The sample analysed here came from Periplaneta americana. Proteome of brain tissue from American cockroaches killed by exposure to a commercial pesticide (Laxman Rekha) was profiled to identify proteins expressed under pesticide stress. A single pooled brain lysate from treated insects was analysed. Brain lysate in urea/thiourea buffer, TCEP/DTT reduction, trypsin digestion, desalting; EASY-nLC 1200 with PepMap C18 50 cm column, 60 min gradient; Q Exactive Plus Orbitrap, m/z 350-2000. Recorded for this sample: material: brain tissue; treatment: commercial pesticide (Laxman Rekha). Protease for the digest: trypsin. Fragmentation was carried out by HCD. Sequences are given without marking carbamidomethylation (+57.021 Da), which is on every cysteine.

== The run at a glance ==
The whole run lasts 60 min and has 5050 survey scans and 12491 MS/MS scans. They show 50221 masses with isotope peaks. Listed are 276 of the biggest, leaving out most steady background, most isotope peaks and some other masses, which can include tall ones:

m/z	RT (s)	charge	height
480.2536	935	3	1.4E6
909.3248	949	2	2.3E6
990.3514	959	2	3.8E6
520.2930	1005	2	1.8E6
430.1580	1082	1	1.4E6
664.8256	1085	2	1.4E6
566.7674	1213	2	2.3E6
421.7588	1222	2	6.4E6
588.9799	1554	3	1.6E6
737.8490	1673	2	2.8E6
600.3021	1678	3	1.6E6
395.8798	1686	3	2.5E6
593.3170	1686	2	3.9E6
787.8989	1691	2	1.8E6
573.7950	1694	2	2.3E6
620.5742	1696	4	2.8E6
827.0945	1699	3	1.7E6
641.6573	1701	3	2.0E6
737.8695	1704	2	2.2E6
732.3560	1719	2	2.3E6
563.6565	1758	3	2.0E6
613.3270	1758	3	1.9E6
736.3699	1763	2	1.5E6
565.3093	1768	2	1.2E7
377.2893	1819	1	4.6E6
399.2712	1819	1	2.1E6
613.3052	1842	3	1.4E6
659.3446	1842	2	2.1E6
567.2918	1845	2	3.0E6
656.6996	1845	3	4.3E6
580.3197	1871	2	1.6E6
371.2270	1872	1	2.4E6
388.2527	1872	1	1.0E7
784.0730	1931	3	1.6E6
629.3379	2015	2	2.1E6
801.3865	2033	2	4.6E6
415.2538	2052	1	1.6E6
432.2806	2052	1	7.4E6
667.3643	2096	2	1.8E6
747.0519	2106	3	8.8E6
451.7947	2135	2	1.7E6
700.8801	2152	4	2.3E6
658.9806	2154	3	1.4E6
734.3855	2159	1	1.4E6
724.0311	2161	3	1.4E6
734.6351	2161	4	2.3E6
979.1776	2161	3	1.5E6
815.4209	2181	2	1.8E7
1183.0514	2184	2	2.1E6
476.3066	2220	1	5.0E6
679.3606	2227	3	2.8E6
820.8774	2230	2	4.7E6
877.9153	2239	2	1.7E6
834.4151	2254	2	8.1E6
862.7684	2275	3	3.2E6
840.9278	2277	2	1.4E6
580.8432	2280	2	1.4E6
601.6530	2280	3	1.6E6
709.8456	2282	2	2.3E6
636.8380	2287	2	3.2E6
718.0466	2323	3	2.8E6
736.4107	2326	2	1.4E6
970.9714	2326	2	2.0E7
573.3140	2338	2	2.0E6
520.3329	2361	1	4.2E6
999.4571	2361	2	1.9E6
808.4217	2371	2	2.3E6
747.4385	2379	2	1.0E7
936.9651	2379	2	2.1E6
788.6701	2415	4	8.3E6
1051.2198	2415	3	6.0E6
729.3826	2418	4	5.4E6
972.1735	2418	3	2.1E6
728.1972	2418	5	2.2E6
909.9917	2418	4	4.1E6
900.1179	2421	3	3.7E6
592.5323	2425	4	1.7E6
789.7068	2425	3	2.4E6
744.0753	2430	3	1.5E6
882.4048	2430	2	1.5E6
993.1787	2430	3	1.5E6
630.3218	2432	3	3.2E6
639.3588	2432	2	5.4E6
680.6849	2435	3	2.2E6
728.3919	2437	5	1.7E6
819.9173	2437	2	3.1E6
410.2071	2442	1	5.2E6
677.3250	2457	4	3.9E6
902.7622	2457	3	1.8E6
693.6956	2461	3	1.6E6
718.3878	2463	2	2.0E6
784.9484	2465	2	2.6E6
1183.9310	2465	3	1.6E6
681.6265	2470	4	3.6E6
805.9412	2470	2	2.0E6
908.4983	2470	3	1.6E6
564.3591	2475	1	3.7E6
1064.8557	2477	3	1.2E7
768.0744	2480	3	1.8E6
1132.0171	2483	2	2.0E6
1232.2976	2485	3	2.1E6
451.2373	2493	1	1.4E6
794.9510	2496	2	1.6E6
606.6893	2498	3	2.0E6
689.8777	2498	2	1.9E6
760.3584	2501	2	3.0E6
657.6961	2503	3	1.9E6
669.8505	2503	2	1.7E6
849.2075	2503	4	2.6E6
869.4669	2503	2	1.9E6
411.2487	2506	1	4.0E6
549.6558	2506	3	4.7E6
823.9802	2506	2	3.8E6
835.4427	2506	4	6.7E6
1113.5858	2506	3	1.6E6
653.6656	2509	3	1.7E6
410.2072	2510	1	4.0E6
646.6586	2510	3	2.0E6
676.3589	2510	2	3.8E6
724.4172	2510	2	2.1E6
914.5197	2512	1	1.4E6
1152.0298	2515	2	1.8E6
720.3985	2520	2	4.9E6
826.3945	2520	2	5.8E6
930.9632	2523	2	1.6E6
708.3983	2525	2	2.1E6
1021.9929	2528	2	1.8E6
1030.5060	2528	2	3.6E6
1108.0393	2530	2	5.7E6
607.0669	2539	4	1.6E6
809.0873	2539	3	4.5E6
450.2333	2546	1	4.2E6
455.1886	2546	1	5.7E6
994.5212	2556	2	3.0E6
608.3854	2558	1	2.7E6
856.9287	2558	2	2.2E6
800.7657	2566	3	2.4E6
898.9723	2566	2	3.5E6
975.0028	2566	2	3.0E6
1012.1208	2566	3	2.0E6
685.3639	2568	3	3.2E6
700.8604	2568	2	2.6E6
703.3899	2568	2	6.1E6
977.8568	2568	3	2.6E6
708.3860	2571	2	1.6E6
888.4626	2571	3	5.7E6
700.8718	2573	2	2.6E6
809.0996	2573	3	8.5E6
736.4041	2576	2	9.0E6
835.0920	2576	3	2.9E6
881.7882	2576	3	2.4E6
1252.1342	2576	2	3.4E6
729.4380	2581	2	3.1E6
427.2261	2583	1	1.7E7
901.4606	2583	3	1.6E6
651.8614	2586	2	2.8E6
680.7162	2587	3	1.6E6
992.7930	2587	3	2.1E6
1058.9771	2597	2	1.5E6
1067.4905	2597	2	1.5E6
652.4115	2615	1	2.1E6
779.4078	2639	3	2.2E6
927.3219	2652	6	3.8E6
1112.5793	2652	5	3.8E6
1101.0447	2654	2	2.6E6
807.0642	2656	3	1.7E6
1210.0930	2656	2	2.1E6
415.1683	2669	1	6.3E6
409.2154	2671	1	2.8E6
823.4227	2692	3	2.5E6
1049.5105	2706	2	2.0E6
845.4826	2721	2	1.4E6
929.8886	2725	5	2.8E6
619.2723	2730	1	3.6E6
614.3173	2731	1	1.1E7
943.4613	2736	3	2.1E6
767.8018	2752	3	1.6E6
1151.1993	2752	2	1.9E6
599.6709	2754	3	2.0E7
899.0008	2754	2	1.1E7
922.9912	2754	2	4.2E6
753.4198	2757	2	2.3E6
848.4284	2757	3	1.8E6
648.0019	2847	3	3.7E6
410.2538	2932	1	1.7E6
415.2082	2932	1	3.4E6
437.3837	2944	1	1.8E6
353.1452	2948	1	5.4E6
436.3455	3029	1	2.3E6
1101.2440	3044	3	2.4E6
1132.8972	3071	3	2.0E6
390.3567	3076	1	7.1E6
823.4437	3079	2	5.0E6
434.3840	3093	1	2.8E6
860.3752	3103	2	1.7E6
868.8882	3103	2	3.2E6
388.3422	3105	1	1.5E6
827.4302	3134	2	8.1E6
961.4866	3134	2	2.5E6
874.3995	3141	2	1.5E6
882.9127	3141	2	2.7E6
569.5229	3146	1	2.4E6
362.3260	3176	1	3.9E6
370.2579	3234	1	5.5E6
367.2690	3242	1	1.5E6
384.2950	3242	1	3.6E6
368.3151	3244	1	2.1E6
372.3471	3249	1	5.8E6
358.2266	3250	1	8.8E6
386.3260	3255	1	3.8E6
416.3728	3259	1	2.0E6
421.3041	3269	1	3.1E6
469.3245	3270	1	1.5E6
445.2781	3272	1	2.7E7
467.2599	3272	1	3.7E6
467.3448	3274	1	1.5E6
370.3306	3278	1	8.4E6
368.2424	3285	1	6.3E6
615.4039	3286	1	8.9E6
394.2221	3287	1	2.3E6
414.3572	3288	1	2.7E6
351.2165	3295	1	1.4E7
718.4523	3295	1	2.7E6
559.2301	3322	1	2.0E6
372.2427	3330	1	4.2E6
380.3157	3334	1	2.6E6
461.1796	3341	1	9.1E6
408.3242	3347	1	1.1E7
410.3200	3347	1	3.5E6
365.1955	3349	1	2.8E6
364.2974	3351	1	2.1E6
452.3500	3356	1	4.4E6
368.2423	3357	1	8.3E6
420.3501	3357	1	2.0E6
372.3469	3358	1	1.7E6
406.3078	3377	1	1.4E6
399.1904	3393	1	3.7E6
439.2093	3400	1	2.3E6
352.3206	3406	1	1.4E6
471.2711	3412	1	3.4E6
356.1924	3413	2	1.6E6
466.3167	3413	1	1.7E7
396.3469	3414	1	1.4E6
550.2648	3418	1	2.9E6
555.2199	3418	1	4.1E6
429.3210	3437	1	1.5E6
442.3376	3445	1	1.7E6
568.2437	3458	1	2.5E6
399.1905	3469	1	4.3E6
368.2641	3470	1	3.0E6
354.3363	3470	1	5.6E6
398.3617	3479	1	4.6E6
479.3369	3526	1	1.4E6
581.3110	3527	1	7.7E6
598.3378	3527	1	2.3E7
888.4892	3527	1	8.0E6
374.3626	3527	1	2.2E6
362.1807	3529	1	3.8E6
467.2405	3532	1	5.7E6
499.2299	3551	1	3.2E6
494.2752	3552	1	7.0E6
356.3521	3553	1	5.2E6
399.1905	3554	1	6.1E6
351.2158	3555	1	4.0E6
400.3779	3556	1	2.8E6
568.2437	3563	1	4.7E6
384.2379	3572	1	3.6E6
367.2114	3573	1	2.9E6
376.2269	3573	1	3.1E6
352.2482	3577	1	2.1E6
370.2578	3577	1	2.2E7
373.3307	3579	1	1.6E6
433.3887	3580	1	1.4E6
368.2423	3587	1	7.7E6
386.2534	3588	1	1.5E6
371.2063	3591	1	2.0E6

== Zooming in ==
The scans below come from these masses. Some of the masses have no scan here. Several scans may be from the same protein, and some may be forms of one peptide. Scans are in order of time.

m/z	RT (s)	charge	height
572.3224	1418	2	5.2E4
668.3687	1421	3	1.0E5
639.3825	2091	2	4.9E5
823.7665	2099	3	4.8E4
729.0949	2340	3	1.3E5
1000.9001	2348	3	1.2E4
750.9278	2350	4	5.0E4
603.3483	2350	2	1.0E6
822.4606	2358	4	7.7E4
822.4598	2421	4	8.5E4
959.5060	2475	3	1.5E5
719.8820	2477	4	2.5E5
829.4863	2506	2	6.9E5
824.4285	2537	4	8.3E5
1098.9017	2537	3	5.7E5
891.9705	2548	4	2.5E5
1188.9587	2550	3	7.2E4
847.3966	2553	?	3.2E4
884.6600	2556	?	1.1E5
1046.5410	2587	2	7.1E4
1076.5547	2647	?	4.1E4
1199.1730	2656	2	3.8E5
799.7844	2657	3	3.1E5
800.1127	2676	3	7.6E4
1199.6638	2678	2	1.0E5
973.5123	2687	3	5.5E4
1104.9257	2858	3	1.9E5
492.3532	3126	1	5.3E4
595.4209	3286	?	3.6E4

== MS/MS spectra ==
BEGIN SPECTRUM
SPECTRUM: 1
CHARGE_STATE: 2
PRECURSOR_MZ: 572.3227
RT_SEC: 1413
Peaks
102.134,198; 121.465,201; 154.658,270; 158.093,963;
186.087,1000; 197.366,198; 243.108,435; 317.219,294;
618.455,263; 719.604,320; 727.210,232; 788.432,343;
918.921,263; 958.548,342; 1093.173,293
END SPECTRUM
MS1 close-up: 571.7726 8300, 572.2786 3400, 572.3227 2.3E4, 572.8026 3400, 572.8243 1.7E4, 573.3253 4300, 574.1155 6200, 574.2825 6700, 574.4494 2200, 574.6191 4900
Best match: NAGIDASVVVAK 0.65
Matched peaks: 317.219 is y3, 958.548 is y10, 186.087 is b2, 243.108 is b3, 158.093 is a2

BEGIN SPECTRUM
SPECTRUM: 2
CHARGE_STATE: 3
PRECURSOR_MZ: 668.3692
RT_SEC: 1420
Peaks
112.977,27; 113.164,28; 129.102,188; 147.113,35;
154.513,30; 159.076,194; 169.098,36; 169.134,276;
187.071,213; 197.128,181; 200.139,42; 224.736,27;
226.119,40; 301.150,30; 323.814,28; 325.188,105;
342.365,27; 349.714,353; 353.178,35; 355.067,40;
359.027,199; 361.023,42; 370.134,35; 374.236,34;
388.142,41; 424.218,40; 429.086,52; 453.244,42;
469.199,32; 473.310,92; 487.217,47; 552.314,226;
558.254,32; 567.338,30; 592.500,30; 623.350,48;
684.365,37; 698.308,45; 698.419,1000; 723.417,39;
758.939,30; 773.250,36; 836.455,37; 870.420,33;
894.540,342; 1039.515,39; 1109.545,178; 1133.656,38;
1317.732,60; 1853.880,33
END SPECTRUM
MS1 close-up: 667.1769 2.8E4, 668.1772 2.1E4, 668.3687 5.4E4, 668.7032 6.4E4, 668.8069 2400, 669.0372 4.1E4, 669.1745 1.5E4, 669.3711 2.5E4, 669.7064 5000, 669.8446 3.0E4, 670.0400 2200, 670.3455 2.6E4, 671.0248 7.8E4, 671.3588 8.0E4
Best match: no confident match

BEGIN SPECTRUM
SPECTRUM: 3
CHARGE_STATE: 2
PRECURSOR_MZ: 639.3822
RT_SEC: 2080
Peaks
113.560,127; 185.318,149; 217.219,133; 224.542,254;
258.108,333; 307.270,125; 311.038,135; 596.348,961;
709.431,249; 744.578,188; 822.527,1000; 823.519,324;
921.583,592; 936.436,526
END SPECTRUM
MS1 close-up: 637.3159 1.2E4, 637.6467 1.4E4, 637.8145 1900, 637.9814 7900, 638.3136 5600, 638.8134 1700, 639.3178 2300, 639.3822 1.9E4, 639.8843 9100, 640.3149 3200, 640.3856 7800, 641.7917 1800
Best match: GAEVVIIPAGVPR 0.90
Matched peaks: 596.348 is y6, 709.431 is y7, 921.583 is y9, 258.108 is b3

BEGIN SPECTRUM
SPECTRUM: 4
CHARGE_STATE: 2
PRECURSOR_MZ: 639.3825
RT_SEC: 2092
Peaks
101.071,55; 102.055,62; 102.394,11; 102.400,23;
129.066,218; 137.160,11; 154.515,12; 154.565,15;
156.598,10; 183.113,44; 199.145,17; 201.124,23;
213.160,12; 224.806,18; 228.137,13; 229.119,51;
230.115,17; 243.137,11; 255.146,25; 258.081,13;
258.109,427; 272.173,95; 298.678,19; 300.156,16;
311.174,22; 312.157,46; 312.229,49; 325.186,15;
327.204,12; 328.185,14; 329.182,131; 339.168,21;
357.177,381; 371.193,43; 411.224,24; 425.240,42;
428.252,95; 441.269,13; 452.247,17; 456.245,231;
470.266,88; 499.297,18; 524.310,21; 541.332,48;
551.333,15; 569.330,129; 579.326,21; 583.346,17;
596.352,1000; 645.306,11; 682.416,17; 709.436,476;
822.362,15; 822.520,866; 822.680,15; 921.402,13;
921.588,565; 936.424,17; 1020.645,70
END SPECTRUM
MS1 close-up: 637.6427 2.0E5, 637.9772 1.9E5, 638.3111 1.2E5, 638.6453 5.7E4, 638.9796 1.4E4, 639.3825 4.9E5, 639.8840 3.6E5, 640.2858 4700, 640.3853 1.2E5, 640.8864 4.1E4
The same precursor as scan 3 and at about the same time. The peaks in common include scan 3's b3, y6, y7 and y9.
Best match: GAEVVIIPAGVPR 0.99
Matched peaks: 272.173 is y2, 499.297 is y5, 596.352 is y6, 298.678 is y6^2, 709.436 is y7, 822.520 is y8, 921.588 is y9, 129.066 is b2, 258.109 is b3, 357.177 is b4, 456.245 is b5, 569.330 is b6, 682.416 is b7, 255.146 is y2-17, 579.326 is y6-17, 339.168 is b4-18, 101.071 is a2, 230.115 is a3, 329.182 is a4, 428.252 is a5, 541.332 is a6, 199.145 is int VV, 201.124 is int EV-28, 213.160 is int VI, 229.119 is int EV, 300.156 is int AEV, 312.229 is int VVI, 325.186 is int PAGV, 328.185 is int EVV, 441.269 is int EVVI, 102.055 is imm E

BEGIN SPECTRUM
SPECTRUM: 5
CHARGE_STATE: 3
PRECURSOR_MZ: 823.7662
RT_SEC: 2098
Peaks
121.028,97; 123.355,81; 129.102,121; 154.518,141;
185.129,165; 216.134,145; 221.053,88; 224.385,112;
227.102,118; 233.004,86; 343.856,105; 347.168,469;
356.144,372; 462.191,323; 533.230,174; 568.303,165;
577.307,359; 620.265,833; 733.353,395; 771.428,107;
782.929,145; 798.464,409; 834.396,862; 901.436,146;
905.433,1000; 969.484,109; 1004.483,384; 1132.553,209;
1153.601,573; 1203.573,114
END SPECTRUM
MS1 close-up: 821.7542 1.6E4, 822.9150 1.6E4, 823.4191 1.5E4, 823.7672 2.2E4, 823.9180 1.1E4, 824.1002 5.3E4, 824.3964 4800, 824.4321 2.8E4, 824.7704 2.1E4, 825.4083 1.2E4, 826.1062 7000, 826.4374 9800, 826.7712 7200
Best match: ALSKPVTTPEEIAQVATISAN(+0.98)GDR 0.98
Matched peaks: 347.168 is y3, 462.191 is y4, 533.230 is y5, 620.265 is y6, 733.353 is y7, 834.396 is y8, 905.433 is y9, 1004.483 is y10, 1132.553 is y11, 1203.573 is y12, 185.129 is b2, 798.464 is b8, 1153.601 is b11, 577.307 is b11^2, 782.929 is b15^2, 568.303 is b11-18^2, 216.134 is int SK, 227.102 is int PE, 356.144 is int PEE

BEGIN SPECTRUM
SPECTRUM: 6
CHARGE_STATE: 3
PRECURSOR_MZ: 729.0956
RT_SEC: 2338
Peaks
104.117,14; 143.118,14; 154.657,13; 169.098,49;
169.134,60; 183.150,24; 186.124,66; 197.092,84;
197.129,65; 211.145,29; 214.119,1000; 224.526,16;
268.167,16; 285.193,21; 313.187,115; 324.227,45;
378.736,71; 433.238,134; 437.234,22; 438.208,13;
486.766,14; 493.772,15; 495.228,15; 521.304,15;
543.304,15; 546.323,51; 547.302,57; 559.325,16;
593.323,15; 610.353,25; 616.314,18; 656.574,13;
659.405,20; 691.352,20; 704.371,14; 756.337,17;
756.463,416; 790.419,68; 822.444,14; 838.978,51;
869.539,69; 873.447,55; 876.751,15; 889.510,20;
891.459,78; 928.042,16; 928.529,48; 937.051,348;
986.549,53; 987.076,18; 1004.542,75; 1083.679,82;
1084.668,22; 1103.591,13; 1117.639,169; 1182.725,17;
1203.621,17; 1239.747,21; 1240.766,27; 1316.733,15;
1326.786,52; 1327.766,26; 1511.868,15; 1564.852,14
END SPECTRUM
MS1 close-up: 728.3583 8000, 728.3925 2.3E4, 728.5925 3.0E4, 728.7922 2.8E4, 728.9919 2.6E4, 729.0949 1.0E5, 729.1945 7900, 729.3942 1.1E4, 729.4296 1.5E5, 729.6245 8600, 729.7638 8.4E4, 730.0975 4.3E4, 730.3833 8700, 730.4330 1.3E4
Best match: VNVPVVGGHSGVTIIPLISQAK 0.99
Matched peaks: 433.238 is y4, 546.323 is y5, 659.405 is y6, 756.463 is y7, 378.736 is y7^2, 869.539 is y8, 1083.679 is y10, 1182.725 is y11, 1239.747 is y12, 1326.786 is y13, 838.978 is y17^2, 937.051 is y19^2, 214.119 is b2, 313.187 is b3, 1316.733 is b14, 928.042 is y19-18^2, 928.529 is y19-17^2, 197.092 is b2-17, 593.323 is b13-18^2, 186.124 is a2, 285.193 is a3, 169.134 is int VP-28, 183.150 is int IP-28, 197.129 is int VP, 211.145 is int IP, 324.227 is int IIP, 610.353 is int PLISQA

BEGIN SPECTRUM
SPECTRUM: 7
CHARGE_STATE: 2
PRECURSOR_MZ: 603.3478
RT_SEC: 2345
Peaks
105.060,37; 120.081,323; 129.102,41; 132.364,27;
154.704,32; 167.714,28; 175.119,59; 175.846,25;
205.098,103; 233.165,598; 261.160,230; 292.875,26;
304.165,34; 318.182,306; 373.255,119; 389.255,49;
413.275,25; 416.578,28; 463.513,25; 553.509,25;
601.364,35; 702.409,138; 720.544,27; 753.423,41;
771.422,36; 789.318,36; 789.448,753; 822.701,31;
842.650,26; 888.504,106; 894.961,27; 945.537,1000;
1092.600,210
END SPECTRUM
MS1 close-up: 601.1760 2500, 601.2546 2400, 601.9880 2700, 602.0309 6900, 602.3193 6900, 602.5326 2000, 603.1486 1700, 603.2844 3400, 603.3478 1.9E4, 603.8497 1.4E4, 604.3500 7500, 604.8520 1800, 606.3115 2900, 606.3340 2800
Best match: IFGVSTLDVVR 0.99
Matched peaks: 175.119 is y1, 373.255 is y3, 601.364 is y5, 702.409 is y6, 789.448 is y7, 888.504 is y8, 945.537 is y9, 1092.600 is y10, 261.160 is b2, 318.182 is b3, 771.422 is y7-18, 233.165 is a2, 205.098 is int FG, 304.165 is int FGV, 120.081 is imm F

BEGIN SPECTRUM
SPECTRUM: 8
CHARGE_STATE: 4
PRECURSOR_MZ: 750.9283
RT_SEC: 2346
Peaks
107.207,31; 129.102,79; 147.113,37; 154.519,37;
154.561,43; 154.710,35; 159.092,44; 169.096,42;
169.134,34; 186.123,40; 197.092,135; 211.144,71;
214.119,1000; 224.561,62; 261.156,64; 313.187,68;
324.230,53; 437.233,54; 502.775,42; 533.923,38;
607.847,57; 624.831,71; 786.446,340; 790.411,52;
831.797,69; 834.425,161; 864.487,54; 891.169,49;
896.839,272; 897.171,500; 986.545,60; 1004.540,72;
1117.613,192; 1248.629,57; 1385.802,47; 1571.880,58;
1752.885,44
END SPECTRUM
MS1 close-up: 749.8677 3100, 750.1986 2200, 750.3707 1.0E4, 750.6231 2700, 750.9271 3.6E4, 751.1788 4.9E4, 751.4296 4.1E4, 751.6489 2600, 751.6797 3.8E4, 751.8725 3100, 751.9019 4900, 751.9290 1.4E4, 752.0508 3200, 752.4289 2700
Relative to scan 6, this peptide measures about 815.42 Da heavier. Recurring here: scan 6's b2 and b3. Moved by the same mass, divided by the ion's charge: that scan's y7 to 1571.880 (y14 here), y7^2 to 786.446 (y14^2 here).
Best match: VNVPVVGGHSGVTIIPLISQAKPTVEFNK 0.90
Matched peaks: 147.113 is y1, 261.156 is y2, 834.425 is y7, 624.831 is y11^2, 1571.880 is y14, 786.446 is y14^2, 864.487 is y25^3, 896.839 is y26^3, 214.119 is b2, 313.187 is b3, 129.102 is y1-18, 197.092 is b2-17, 186.123 is a2, 211.144 is int IP, 324.230 is int IIP, 897.171 is y26^3 13C

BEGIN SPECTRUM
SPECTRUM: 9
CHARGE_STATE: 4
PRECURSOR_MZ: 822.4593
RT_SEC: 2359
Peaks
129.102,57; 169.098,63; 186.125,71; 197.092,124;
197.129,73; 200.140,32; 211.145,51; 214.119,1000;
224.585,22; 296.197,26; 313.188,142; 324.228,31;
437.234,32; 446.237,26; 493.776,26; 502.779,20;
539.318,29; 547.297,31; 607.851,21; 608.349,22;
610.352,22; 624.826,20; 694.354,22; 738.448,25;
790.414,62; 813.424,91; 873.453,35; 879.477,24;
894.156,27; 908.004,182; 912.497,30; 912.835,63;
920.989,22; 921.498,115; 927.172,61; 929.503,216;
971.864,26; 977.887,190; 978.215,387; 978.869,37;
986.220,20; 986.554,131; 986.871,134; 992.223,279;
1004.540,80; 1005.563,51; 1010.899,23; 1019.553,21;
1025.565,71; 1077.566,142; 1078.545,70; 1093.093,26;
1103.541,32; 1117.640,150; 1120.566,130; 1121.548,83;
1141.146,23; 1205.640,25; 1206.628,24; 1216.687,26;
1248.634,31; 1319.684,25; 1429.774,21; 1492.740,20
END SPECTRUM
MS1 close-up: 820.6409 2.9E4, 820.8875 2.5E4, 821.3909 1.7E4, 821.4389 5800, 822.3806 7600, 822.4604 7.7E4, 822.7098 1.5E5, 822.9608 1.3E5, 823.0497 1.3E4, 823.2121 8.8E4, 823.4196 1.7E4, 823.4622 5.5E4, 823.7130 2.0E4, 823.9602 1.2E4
Best match: VNVPVVGGHSGVTIIPLISQAKPTVEFNK(+43.01)DK 0.30 / VNVPVVGGHSGVTIIPLISQAKPTVEFNKDK(+43.01) 0.05
The doubt is over which residue is modified.
Matched peaks, assuming the first: 694.354 is y5, 1120.566 is y9, 1248.634 is y10, 624.826 is y10^2, 1319.684 is y11, 929.503 is y16^2, 992.223 is y28^3, 214.119 is b2, 313.188 is b3, 129.102 is y1-18, 1103.541 is y9-17, 920.989 is y16-17^2, 197.092 is b2-17, 186.125 is a2, 197.129 is int VP, 200.140 is int AK, 211.145 is int IP, 296.197 is int VPV, 324.228 is int IIP, 539.318 is int PLISQ, 547.297 is int PVVGGH, 610.352 is int PLISQA

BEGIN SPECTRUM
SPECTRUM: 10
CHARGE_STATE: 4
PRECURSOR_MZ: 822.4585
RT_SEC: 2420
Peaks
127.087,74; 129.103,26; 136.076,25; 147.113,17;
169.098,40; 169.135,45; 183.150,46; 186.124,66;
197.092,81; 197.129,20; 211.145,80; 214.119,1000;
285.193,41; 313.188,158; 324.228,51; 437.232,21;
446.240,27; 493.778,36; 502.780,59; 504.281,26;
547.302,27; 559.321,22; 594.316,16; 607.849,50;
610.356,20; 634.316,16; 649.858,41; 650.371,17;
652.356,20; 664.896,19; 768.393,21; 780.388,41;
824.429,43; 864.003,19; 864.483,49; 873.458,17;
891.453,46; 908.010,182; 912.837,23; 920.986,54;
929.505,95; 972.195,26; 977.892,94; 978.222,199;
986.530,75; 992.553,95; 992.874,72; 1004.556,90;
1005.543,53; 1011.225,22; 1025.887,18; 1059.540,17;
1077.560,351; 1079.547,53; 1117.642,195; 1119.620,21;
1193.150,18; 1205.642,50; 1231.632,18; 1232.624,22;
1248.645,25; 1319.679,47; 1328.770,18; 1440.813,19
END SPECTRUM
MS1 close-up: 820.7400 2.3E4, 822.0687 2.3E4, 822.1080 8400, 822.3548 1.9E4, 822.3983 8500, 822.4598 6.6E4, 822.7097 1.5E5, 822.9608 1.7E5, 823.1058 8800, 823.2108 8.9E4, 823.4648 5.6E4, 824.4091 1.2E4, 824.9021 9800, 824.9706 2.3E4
Best match: VNVPVVGGHSGVTIIPLISQAK(+43.01)PTVEFNKDK 0.35
Matched peaks: 147.113 is y1, 504.281 is y4, 780.388 is y6, 1077.560 is y9, 1248.645 is y10, 1319.679 is y11, 824.429 is y14^2, 929.505 is y16^2, 214.119 is b2, 313.188 is b3, 129.103 is y1-18, 634.316 is y5-17, 1059.540 is y9-18, 1231.632 is y10-17, 920.986 is y16-17^2, 197.092 is b2-17, 649.858 is b14-18^2, 1440.813 is b28-17^2, 186.124 is a2, 285.193 is a3, 169.135 is int VP-28, 183.150 is int IP-28, 197.129 is int VP, 211.145 is int IP, 324.228 is int IIP, 547.302 is int PVVGGH, 610.356 is int PLISQA

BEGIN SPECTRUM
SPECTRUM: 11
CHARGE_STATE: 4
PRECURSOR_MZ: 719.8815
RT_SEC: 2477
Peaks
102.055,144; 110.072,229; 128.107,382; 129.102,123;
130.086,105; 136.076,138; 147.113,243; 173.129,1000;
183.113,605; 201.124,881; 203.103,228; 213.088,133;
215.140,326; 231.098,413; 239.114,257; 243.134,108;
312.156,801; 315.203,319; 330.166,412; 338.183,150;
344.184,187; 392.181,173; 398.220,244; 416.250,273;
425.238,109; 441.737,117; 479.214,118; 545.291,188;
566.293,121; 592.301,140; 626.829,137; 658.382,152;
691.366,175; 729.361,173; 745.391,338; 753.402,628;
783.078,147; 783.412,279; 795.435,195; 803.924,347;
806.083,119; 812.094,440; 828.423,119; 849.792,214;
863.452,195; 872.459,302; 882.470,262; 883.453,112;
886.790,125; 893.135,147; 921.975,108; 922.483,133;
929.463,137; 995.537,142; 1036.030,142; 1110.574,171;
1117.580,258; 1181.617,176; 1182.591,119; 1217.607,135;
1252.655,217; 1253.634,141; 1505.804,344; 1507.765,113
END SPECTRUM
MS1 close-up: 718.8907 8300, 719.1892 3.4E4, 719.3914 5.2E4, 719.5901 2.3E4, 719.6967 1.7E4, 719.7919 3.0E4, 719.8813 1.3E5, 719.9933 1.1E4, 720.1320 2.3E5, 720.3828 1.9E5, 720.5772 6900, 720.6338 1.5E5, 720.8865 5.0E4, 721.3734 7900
Best match: VTELSLYDIVHTPGVAADLSHIETPAK 0.99
Matched peaks: 147.113 is y1, 315.203 is y3, 416.250 is y4, 545.291 is y5, 658.382 is y6, 795.435 is y7, 398.220 is y7^2, 882.470 is y8, 441.737 is y8^2, 995.537 is y9, 1110.574 is y10, 1181.617 is y11, 1252.655 is y12, 626.829 is y12^2, 1505.804 is y15, 753.402 is y15^2, 803.924 is y16^2, 872.459 is y17^2, 921.975 is y18^2, 1036.030 is y20^2, 1117.580 is y21^2, 745.391 is y21^3, 783.078 is y22^3, 812.094 is y23^3, 849.792 is y24^3, 201.124 is b2, 330.166 is b3, 129.102 is y1-18, 130.086 is y1-17, 863.452 is y17-18^2, 183.113 is b2-18, 312.156 is b3-18, 425.238 is b4-18, 1507.765 is b14-18, 173.129 is a2, 203.103 is int TE-28, 213.088 is int TE-18, 215.140 is int EL-28, 231.098 is int TE, 239.114 is int HT, 243.134 is int EL, 338.183 is int VHT, 344.184 is int TEL, 392.181 is int LYD, 479.214 is int SLYD, 102.055 is imm E, 110.072 is imm H, 136.076 is imm Y, 783.412 is y22^3 13C, 922.483 is y18^2 13C

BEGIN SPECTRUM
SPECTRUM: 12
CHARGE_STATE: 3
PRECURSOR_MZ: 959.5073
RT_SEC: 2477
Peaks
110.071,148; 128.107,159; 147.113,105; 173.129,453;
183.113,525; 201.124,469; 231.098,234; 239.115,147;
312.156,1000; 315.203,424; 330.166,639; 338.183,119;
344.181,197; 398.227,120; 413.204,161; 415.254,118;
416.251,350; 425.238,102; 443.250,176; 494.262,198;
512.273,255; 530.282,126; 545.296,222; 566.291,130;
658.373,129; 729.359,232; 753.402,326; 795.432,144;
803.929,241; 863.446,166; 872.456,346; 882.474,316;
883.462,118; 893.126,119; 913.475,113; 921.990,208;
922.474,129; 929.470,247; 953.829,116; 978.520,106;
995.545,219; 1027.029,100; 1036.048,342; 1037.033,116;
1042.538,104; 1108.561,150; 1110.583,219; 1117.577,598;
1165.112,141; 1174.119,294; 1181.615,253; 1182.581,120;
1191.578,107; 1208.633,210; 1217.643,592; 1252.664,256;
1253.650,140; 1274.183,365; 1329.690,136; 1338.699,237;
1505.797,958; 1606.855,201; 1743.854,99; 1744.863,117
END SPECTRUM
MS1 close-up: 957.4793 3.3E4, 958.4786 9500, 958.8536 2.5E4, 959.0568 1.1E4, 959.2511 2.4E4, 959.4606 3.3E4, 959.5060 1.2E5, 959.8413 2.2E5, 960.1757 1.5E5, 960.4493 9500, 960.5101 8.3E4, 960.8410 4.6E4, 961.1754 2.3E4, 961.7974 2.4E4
The same neutral mass as scan 11, at another charge and at about the same time. Recurring here: that scan's y12, y15, y15^2, y16^2, y17^2, y18^2, y20^2 and y21^2.
Best match: VTELSLYDIVHTPGVAADLSHIETPAK 0.99
Matched peaks: 147.113 is y1, 315.203 is y3, 416.251 is y4, 545.296 is y5, 658.373 is y6, 795.432 is y7, 398.227 is y7^2, 882.474 is y8, 995.545 is y9, 1110.583 is y10, 1181.615 is y11, 1252.664 is y12, 1505.797 is y15, 753.402 is y15^2, 1606.855 is y16, 803.929 is y16^2, 872.456 is y17^2, 921.990 is y18^2, 978.520 is y19^2, 1036.048 is y20^2, 1117.577 is y21^2, 1174.119 is y22^2, 1217.643 is y23^2, 1274.183 is y24^2, 1338.699 is y25^2, 201.124 is b2, 330.166 is b3, 443.250 is b4, 530.282 is b5, 863.446 is y17-18^2, 913.475 is y18-17^2, 1027.029 is y20-18^2, 1108.561 is y21-18^2, 1165.112 is y22-18^2, 1208.633 is y23-18^2, 1329.690 is y25-18^2, 183.113 is b2-18, 312.156 is b3-18, 425.238 is b4-18, 512.273 is b5-18, 173.129 is a2, 415.254 is a4, 953.829 is prec-17^3, 231.098 is int TE, 239.115 is int HT, 338.183 is int VHT, 344.181 is int TEL, 110.071 is imm H

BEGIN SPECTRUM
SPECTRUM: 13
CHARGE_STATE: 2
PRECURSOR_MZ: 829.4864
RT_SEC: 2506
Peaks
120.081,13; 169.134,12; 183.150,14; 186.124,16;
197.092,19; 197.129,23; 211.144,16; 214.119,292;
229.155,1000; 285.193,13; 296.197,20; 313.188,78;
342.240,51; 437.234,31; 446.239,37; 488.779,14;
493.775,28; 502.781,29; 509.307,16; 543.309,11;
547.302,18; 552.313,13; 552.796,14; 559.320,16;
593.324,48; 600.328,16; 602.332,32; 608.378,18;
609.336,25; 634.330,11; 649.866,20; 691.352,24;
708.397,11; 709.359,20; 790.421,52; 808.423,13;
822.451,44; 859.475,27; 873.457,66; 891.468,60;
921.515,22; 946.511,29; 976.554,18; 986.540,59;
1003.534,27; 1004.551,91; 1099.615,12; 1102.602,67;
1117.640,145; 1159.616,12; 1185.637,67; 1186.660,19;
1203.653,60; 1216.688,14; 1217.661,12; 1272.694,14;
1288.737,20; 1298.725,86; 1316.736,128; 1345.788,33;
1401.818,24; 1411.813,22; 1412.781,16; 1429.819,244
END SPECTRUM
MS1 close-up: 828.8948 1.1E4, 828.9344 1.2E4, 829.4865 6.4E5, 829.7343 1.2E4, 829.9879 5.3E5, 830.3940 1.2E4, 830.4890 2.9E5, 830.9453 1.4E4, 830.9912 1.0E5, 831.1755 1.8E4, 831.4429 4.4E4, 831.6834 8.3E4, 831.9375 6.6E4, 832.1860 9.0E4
Relative to scan 6, the neutral mass is about 527.31 Da lighter. Recurring here: scan 6's b2, b3 and b14. Moved by the same mass: scan 6's y7 to 229.155 (y2 here), y8 to 342.240 (y3 here).
Best match: VNVPVVGGHSGVTIIPL 0.99
Matched peaks: 229.155 is y2, 342.240 is y3, 1345.788 is y14, 214.119 is b2, 313.188 is b3, 509.307 is b5, 608.378 is b6, 859.475 is b9, 946.511 is b10, 1003.534 is b11, 1102.602 is b12, 1203.653 is b13, 602.332 is b13^2, 1316.736 is b14, 1429.819 is b15, 211.144 is y2-18, 197.092 is b2-17, 1185.637 is b13-18, 593.324 is b13-18^2, 1298.725 is b14-18, 649.866 is b14-18^2, 1411.813 is b15-18, 1412.781 is b15-17, 186.124 is a2, 285.193 is a3, 1288.737 is a14, 1401.818 is a15, 169.134 is int VP-28, 197.129 is int VP, 296.197 is int VPV, 547.302 is int PVVGGH

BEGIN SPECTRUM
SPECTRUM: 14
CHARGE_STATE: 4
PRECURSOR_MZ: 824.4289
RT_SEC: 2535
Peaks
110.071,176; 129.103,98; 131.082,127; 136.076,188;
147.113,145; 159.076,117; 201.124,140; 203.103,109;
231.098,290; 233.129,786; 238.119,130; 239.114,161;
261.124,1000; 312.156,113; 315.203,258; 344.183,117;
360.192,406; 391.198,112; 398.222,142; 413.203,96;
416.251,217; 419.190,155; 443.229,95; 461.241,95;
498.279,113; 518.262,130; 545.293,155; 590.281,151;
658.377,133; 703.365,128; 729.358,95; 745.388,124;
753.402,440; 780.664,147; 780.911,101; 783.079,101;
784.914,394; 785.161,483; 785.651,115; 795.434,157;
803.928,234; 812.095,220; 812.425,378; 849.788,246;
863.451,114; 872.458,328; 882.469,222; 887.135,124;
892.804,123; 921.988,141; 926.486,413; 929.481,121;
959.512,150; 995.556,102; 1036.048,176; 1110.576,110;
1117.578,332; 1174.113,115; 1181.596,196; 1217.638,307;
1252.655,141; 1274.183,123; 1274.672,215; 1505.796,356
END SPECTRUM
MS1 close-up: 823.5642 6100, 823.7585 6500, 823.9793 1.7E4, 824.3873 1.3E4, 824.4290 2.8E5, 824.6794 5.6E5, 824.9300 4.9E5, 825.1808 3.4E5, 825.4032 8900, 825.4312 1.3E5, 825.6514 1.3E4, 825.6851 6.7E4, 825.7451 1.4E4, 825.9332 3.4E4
Relative to scan 12, this peptide measures about 418.19 Da heavier. The peaks in common include that scan's y16^2, y17^2, y18^2, y20^2, y21^2, y22^2, y23^2 and y24^2.
Best match: ASPYVTELSLYDIVHTPGVAADLSHIETPAK 0.99
Matched peaks: 147.113 is y1, 315.203 is y3, 416.251 is y4, 545.293 is y5, 658.377 is y6, 795.434 is y7, 398.222 is y7^2, 882.469 is y8, 995.556 is y9, 498.279 is y9^2, 1110.576 is y10, 1252.655 is y12, 1505.796 is y15, 753.402 is y15^2, 803.928 is y16^2, 872.458 is y17^2, 921.988 is y18^2, 1036.048 is y20^2, 1117.578 is y21^2, 745.388 is y21^3, 1174.113 is y22^2, 783.079 is y22^3, 1217.638 is y23^2, 812.095 is y23^3, 1274.183 is y24^2, 849.788 is y24^3, 892.804 is y25^3, 926.486 is y26^3, 959.512 is y27^3, 784.914 is y29^4, 159.076 is b2, 419.190 is b4, 518.262 is b5, 129.103 is y1-18, 201.124 is y2-17, 863.451 is y17-18^2, 238.119 is b3-18, 131.082 is a2, 391.198 is a4, 203.103 is int TE-28, 231.098 is int TE, 233.129 is int PY-28, 239.114 is int HT, 261.124 is int PY, 344.183 is int TEL, 360.192 is int PYV, 461.241 is int PYVT, 590.281 is int PYVTE, 703.365 is int PYVTEL, 110.071 is imm H, 136.076 is imm Y, 785.161 is y29^4 13C, 812.425 is y23^3 13C

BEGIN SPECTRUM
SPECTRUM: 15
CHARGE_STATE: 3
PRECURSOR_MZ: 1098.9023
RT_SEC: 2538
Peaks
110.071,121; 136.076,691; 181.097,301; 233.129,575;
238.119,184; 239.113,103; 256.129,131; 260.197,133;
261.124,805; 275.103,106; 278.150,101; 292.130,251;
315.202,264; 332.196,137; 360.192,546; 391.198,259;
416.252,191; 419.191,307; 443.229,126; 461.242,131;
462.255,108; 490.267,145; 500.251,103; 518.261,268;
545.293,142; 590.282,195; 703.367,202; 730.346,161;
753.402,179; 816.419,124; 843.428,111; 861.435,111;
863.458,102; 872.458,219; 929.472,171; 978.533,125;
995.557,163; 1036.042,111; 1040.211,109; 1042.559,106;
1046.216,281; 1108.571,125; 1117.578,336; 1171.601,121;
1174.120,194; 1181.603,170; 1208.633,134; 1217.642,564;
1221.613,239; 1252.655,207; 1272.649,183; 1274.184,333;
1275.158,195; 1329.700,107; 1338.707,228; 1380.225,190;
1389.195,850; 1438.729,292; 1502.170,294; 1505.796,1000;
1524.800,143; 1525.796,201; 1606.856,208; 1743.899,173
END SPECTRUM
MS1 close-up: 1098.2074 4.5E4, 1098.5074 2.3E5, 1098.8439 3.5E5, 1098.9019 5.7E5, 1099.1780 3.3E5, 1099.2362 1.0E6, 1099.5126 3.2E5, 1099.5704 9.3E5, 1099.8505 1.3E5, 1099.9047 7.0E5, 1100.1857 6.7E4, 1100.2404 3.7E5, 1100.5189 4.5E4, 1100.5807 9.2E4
The same neutral mass as scan 14, at another charge and at about the same time. The peaks in common include that scan's y15, y15^2, y17^2, y20^2, y21^2, y22^2, y23^2 and y24^2.
Best match: ASPYVTELSLYDIVHTPGVAADLSHIETPAK 0.99
Matched peaks: 315.202 is y3, 416.252 is y4, 545.293 is y5, 995.557 is y9, 1181.603 is y11, 1252.655 is y12, 1505.796 is y15, 753.402 is y15^2, 1606.856 is y16, 1743.899 is y17, 872.458 is y17^2, 978.533 is y19^2, 1036.042 is y20^2, 1117.578 is y21^2, 1174.120 is y22^2, 1217.642 is y23^2, 1274.184 is y24^2, 1338.707 is y25^2, 1046.216 is y29^3, 256.129 is b3, 419.191 is b4, 518.261 is b5, 861.435 is b8, 863.458 is y17-18^2, 1108.571 is y21-18^2, 1208.633 is y23-18^2, 1329.700 is y25-18^2, 1380.225 is y26-18^2, 238.119 is b3-18, 500.251 is b5-18, 730.346 is b7-18, 843.428 is b8-18, 391.198 is a4, 490.267 is a5, 233.129 is int PY-28, 239.113 is int HT, 261.124 is int PY, 360.192 is int PYV, 461.242 is int PYVT, 590.282 is int PYVTE, 703.367 is int PYVTEL, 110.071 is imm H, 136.076 is imm Y

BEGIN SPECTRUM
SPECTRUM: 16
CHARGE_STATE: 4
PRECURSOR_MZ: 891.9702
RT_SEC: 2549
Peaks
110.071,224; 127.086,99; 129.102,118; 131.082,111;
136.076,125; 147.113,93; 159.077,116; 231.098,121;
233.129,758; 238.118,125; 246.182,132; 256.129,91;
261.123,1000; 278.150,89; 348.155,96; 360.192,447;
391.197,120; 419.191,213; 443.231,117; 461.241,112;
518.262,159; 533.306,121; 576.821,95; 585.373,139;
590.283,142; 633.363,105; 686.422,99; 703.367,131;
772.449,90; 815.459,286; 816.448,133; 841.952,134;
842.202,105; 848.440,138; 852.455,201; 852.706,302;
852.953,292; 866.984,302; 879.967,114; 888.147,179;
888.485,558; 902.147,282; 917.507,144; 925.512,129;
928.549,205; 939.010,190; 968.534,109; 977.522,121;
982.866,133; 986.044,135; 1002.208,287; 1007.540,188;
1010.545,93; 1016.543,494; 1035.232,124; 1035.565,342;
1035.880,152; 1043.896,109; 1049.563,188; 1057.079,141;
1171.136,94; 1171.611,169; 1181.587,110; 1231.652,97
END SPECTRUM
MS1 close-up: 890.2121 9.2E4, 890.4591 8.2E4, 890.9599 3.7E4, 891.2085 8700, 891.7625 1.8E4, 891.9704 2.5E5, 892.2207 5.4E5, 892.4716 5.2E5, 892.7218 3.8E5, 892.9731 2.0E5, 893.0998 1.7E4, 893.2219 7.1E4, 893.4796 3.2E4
Compared with scan 14, this peptide measures about 270.17 Da heavier. Shared peaks include that scan's b2, b4, b5 and y1. Moved by the same mass, divided by the ion's charge: that scan's y3 to 585.373 (y5 here), y4 to 686.422 (y6 here), y5 to 815.459 (y7 here), y6 to 928.549 (y8 here), y7^2 to 533.306 (y9^2 here).
Best match: ASPYVTELSLYDIVHTPGVAADLSHIETPAK(+43.01)VK 0.70
Matched peaks: 147.113 is y1, 246.182 is y2, 585.373 is y5, 686.422 is y6, 815.459 is y7, 928.549 is y8, 533.306 is y9^2, 576.821 is y10^2, 633.363 is y11^2, 888.485 is y17^2, 939.010 is y18^2, 1007.540 is y19^2, 1057.079 is y20^2, 1171.136 is y22^2, 902.147 is y25^3, 982.866 is y27^3, 1016.543 is y28^3, 1049.563 is y29^3, 852.455 is y31^4, 159.077 is b2, 256.129 is b3, 419.191 is b4, 518.262 is b5, 129.102 is y1-18, 879.967 is y17-17^2, 238.118 is b3-18, 131.082 is a2, 391.197 is a4, 348.155 is int SPY, 360.192 is int PYV, 461.241 is int PYVT, 590.283 is int PYVTE, 703.367 is int PYVTEL, 110.071 is imm H, 136.076 is imm Y, 852.706 is y31^4 13C, 852.953 is y31^4 13C2

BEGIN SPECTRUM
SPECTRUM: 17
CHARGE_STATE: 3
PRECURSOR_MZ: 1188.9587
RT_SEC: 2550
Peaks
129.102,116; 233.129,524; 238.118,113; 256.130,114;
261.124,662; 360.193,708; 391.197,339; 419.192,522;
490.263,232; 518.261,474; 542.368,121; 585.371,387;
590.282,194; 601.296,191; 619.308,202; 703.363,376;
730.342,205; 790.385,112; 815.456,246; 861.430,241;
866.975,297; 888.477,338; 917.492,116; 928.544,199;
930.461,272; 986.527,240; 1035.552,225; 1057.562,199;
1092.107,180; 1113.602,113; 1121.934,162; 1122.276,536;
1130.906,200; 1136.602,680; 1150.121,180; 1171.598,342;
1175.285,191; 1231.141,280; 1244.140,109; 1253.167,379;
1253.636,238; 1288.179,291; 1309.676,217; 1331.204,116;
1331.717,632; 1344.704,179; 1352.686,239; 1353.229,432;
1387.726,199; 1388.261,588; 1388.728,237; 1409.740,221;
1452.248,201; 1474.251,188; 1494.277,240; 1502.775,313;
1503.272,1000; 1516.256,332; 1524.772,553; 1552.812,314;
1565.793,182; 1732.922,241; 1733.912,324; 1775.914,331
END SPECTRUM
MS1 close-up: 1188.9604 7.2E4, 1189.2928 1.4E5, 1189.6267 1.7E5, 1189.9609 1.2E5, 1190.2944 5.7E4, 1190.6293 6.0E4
Best match: ASPYVTELSLYDIVHTPGVAADLSHIETPAK(+43.01)VK 0.35
Matched peaks: 585.371 is y5, 815.456 is y7, 928.544 is y8, 888.477 is y17^2, 1113.602 is y21^2, 256.130 is b3, 419.192 is b4, 518.261 is b5, 619.308 is b6, 861.430 is b8, 1057.562 is b20^2, 129.102 is y1-18, 1244.140 is y23-17^2, 238.118 is b3-18, 601.296 is b6-18, 730.342 is b7-18, 930.461 is b9-18, 1565.793 is b30-18^2, 391.197 is a4, 490.263 is a5, 360.193 is int PYV, 590.282 is int PYVTE, 703.363 is int PYVTEL

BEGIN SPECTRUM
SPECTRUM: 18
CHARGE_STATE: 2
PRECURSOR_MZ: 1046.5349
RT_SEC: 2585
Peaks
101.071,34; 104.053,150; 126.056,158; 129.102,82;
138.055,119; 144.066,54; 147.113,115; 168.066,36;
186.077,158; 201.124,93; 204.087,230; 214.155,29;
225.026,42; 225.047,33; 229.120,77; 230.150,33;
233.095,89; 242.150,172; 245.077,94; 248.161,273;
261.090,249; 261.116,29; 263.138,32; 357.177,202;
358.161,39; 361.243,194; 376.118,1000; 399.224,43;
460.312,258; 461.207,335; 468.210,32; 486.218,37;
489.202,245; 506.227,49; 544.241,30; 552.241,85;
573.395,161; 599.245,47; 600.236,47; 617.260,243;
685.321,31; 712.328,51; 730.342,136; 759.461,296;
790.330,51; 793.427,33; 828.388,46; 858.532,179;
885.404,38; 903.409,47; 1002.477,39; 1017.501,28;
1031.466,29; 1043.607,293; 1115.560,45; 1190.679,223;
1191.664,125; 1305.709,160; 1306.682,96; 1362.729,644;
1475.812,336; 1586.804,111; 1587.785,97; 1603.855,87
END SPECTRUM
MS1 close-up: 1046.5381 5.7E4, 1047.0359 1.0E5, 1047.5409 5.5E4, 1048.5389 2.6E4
Best match: MEDIQLGDFGQVGEIVITK 0.99
Matched peaks: 147.113 is y1, 248.161 is y2, 361.243 is y3, 460.312 is y4, 573.395 is y5, 759.461 is y7, 858.532 is y8, 1043.607 is y10, 1190.679 is y11, 1305.709 is y12, 1362.729 is y13, 1475.812 is y14, 1603.855 is y15, 261.090 is b2, 376.118 is b3, 489.202 is b4, 617.260 is b5, 730.342 is b6, 129.102 is y1-18, 230.150 is y2-18, 793.427 is y15-18^2, 599.245 is b5-18, 600.236 is b5-17, 712.328 is b6-18, 233.095 is a2, 461.207 is a4, 201.124 is int DI-28, 214.155 is int IQ-28, 229.120 is int DI, 242.150 is int IQ, 245.077 is int ED, 357.177 is int DIQ, 358.161 is int EDI, 399.224 is int VGEI, 486.218 is int EDIQ, 101.071 is imm Q, 104.053 is imm M

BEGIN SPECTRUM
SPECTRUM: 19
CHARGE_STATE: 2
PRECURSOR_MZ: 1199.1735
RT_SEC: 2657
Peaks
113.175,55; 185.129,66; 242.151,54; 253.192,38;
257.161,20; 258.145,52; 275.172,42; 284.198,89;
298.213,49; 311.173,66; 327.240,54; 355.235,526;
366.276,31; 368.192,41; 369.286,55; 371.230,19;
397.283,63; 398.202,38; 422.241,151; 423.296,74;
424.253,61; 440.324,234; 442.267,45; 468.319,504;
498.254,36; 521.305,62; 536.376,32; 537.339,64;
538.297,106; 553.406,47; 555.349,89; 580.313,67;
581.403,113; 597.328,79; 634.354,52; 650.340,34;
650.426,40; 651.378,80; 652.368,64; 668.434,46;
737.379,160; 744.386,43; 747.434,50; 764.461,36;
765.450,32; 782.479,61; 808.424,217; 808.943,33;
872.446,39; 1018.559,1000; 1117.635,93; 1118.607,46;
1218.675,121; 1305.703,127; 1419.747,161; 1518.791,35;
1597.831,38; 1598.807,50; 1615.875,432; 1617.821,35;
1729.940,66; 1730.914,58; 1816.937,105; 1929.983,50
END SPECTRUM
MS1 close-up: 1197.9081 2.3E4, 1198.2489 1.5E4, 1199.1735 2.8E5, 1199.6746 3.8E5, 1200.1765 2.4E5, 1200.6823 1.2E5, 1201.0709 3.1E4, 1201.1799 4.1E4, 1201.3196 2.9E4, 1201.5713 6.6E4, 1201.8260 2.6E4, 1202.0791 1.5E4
Best match: ALIGIISNPVNSTVPIASEVFQK 0.99
Matched peaks: 275.172 is y2, 422.241 is y3, 521.305 is y4, 737.379 is y6, 808.424 is y7, 1018.559 is y9, 1117.635 is y10, 1218.675 is y11, 1305.703 is y12, 1419.747 is y13, 1615.875 is y15, 1729.940 is y16, 1816.937 is y17, 185.129 is b2, 298.213 is b3, 355.235 is b4, 468.319 is b5, 581.403 is b6, 668.434 is b7, 782.479 is b8, 257.161 is y2-18, 258.145 is y2-17, 650.426 is b7-18, 764.461 is b8-18, 765.450 is b8-17, 327.240 is a4, 440.324 is a5, 553.406 is a6, 284.198 is int LIG, 311.173 is int NPV, 371.230 is int GIIS, 397.283 is int LIGI, 398.202 is int SNPV, 498.254 is int PIASE, 597.328 is int PIASEV

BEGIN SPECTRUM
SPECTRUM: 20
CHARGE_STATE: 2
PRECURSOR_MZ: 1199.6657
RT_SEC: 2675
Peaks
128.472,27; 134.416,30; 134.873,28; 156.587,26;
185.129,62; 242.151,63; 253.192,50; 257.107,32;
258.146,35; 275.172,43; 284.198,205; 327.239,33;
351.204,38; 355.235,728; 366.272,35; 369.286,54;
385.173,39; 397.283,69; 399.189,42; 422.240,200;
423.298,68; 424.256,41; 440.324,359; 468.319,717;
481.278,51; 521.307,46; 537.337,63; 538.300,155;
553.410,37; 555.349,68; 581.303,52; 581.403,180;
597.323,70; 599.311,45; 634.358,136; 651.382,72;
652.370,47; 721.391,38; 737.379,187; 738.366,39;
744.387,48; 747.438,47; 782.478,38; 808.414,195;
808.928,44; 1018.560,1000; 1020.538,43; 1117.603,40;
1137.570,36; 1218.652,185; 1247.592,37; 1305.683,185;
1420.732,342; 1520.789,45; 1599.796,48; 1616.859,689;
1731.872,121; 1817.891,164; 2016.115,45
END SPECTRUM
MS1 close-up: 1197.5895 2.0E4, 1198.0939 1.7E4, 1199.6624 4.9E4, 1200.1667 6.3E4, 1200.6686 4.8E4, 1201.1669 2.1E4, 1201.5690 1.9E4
Relative to scan 19, the neutral mass is about 0.98 Da heavier. Shared peaks include that scan's b6, b8, y2, y3, y4, y6, y7 and y9. Moved by the same mass: scan 19's y13 to 1420.732, y15 to 1616.859.
Best match: ALIGIISNPVN(+0.98)STVPIASEVFQK 0.90
Matched peaks: 275.172 is y2, 422.240 is y3, 521.307 is y4, 737.379 is y6, 808.414 is y7, 1018.560 is y9, 1420.732 is y13, 1616.859 is y15, 808.928 is y15^2, 185.129 is b2, 355.235 is b4, 468.319 is b5, 581.403 is b6, 782.478 is b8, 258.146 is y2-17, 327.239 is a4, 440.324 is a5, 553.410 is a6, 284.198 is int LIG, 397.283 is int LIGI, 399.189 is int PVN(+0.98)S, 597.323 is int PIASEV

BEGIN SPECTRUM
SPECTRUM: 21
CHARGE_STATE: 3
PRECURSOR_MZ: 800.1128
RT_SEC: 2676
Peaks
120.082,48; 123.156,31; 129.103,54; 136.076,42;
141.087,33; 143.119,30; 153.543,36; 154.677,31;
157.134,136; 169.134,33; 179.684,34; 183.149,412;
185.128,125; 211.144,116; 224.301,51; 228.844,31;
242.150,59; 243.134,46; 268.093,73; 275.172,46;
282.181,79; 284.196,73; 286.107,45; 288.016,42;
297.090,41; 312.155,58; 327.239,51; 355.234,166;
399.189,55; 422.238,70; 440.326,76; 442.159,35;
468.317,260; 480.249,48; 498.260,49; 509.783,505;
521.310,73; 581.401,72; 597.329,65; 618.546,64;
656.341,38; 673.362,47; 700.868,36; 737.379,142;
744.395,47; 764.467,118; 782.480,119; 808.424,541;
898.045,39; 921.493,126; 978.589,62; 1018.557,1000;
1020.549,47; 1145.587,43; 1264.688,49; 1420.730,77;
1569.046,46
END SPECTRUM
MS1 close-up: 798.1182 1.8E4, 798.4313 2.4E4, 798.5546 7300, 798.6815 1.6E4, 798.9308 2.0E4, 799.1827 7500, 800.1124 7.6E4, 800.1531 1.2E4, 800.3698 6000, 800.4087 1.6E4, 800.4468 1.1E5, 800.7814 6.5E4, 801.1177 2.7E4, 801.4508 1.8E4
The same neutral mass as scan 20, in a different charge state and at about the same time. Shared peaks include that scan's b8, y2, y3, y4, y6, y7, y9 and y13.
Best match: ALIGIISNPVN(+0.98)STVPIASEVFQK 0.90
Matched peaks: 275.172 is y2, 422.238 is y3, 521.310 is y4, 737.379 is y6, 808.424 is y7, 921.493 is y8, 1018.557 is y9, 509.783 is y9^2, 1420.730 is y13, 185.128 is b2, 355.234 is b4, 468.317 is b5, 581.401 is b6, 782.480 is b8, 978.589 is b10, 129.103 is y1-18, 764.467 is b8-18, 1264.688 is b13-17, 157.134 is a2, 327.239 is a4, 440.326 is a5, 183.149 is int PI-28, 211.144 is int PI, 282.181 is int PIA, 284.196 is int LIG, 312.155 is int PVN(+0.98), 399.189 is int PVN(+0.98)S, 120.082 is imm F

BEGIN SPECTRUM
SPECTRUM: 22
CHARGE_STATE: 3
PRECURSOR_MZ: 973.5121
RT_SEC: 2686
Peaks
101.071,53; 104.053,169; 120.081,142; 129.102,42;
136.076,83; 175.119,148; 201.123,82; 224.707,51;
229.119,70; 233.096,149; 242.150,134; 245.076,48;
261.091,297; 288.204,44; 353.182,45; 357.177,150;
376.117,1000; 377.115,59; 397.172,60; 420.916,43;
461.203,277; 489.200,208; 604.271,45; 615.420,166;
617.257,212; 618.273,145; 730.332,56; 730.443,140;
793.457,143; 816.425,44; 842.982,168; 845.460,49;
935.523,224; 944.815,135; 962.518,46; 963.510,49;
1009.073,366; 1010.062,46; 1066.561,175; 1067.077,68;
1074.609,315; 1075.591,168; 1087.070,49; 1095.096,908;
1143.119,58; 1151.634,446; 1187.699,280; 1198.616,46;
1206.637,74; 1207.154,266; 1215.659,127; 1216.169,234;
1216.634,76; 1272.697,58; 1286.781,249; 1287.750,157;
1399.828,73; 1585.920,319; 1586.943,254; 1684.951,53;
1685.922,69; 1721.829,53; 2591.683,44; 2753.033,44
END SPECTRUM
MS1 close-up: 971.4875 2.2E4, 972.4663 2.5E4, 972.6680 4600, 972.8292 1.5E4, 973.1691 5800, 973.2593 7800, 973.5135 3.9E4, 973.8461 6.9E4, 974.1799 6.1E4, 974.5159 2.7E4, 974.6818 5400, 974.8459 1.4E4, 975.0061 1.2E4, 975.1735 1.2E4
Against scan 18, the neutral mass is about 826.46 Da heavier. Recurring here: that scan's b2, b3, b4, b5 and b6. Shifted by that mass: scan 18's y2 to 1074.609 (y9 here), y3 to 1187.699 (y10 here), y4 to 1286.781 (y11 here), y5 to 1399.828 (y12 here), y7 to 1585.920 (y14 here).
Best match: MEDIQLGDFGQVGEIVITKDDTLILR 0.99
Matched peaks: 175.119 is y1, 288.204 is y2, 615.420 is y5, 730.443 is y6, 845.460 is y7, 1074.609 is y9, 1187.699 is y10, 1286.781 is y11, 1399.828 is y12, 1585.920 is y14, 793.457 is y14^2, 1684.951 is y15, 842.982 is y15^2, 935.523 is y17^2, 1009.073 is y18^2, 1095.096 is y20^2, 1151.634 is y21^2, 1215.659 is y22^2, 261.091 is b2, 376.117 is b3, 489.200 is b4, 617.257 is b5, 730.332 is b6, 1143.119 is y21-17^2, 1206.637 is y22-18^2, 1207.154 is y22-17^2, 233.096 is a2, 461.203 is a4, 201.123 is int DI-28, 229.119 is int DI, 242.150 is int IQ, 245.076 is int ED, 357.177 is int DIQ, 101.071 is imm Q, 104.053 is imm M, 120.081 is imm F, 1216.169 is y22^2 13C

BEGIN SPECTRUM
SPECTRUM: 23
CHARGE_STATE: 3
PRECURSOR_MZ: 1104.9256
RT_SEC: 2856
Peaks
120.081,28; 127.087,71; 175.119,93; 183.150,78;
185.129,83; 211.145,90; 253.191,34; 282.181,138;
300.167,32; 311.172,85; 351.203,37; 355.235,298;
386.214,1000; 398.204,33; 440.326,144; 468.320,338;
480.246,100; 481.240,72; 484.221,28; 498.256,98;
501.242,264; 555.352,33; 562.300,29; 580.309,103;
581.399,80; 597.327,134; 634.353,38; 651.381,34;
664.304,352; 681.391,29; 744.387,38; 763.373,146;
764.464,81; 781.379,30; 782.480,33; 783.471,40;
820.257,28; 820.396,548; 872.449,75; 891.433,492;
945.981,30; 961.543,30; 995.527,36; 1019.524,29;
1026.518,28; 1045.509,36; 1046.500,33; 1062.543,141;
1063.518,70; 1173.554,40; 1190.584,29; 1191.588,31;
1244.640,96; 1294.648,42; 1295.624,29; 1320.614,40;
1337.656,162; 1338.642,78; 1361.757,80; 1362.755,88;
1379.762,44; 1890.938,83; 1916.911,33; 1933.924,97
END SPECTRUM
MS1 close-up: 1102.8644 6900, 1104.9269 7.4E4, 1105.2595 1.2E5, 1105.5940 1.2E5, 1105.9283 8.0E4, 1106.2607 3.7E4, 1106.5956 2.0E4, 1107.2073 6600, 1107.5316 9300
Best match: none found

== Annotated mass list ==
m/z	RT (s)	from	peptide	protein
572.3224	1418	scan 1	NAGIDASVVVAK (uncertain)	HSP60A, if the peptide is right
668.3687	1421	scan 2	unknown	-
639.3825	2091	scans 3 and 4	GAEVVIIPAGVPR	Malate dehydrogenase, mitochondrial (A0A2P0XJ03)
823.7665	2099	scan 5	ALSKPVTTPEEIAQVATISAN(+0.98)GDR	HSP60A
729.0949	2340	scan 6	VNVPVVGGHSGVTIIPLISQAK	Malate dehydrogenase, mitochondrial (A0A2P0XJ03)
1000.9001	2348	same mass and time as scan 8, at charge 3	VNVPVVGGHSGVTIIPLISQAKPTVEFNK	Malate dehydrogenase, mitochondrial (A0A2P0XJ03)
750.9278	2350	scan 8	VNVPVVGGHSGVTIIPLISQAKPTVEFNK	Malate dehydrogenase, mitochondrial (A0A2P0XJ03)
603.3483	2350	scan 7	IFGVSTLDVVR	Malate dehydrogenase, mitochondrial (A0A2P0XJ03)
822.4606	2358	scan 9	VNVPVVGGHSGVTIIPLISQAKPTVEFNK(+43.01)DK (only a guess)	Malate dehydrogenase, mitochondrial (A0A2P0XJ03), if the peptide is right
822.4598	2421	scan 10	VNVPVVGGHSGVTIIPLISQAK(+43.01)PTVEFNKDK (only a guess)	Malate dehydrogenase, mitochondrial (A0A2P0XJ03), if the peptide is right
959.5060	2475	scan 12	VTELSLYDIVHTPGVAADLSHIETPAK	Malate dehydrogenase, mitochondrial (A0A2P0XJ03)
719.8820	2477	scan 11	VTELSLYDIVHTPGVAADLSHIETPAK	Malate dehydrogenase, mitochondrial (A0A2P0XJ03)
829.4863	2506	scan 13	VNVPVVGGHSGVTIIPL	Malate dehydrogenase, mitochondrial (A0A2P0XJ03)
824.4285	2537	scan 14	ASPYVTELSLYDIVHTPGVAADLSHIETPAK	Malate dehydrogenase, mitochondrial (A0A2P0XJ03)
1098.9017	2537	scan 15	ASPYVTELSLYDIVHTPGVAADLSHIETPAK	Malate dehydrogenase, mitochondrial (A0A2P0XJ03)
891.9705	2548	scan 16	ASPYVTELSLYDIVHTPGVAADLSHIETPAK(+43.01)VK (uncertain)	Malate dehydrogenase, mitochondrial (A0A2P0XJ03), if the peptide is right
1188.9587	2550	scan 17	ASPYVTELSLYDIVHTPGVAADLSHIETPAK(+43.01)VK (only a guess)	Malate dehydrogenase, mitochondrial (A0A2P0XJ03), if the peptide is right
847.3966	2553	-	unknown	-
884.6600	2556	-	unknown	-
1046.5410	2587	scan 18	MEDIQLGDFGQVGEIVITK	HSP60A
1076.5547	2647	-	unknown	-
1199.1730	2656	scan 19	ALIGIISNPVNSTVPIASEVFQK	Malate dehydrogenase, mitochondrial (A0A2P0XJ03)
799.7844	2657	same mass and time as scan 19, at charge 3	ALIGIISNPVNSTVPIASEVFQK	Malate dehydrogenase, mitochondrial (A0A2P0XJ03)
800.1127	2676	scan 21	ALIGIISNPVN(+0.98)STVPIASEVFQK	Malate dehydrogenase, mitochondrial (A0A2P0XJ03)
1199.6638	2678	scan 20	ALIGIISNPVN(+0.98)STVPIASEVFQK	Malate dehydrogenase, mitochondrial (A0A2P0XJ03)
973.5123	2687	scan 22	MEDIQLGDFGQVGEIVITKDDTLILR	HSP60A
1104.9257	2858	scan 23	unknown	-
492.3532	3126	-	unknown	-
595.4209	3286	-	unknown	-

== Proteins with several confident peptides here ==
- Scans 3, 4, 6, 7, 8, 11, 12, 13, 14, 15, 19, 20 and 21: 8 peptides of Malate dehydrogenase, mitochondrial (A0A2P0XJ03). These scans cover residues 50-80, 96-108, 139-161, 170-180 and 196-224 of its 341 residues. Scans 9, 10, 16 and 17 may belong here too.
- Scans 5, 18 and 22: 3 peptides of Heat shock protein 60A (HSP60A, A0ABQ8SG85). These scans cover residues 154-177 and 333-358 of its 577 residues. Scan 1 may belong here too.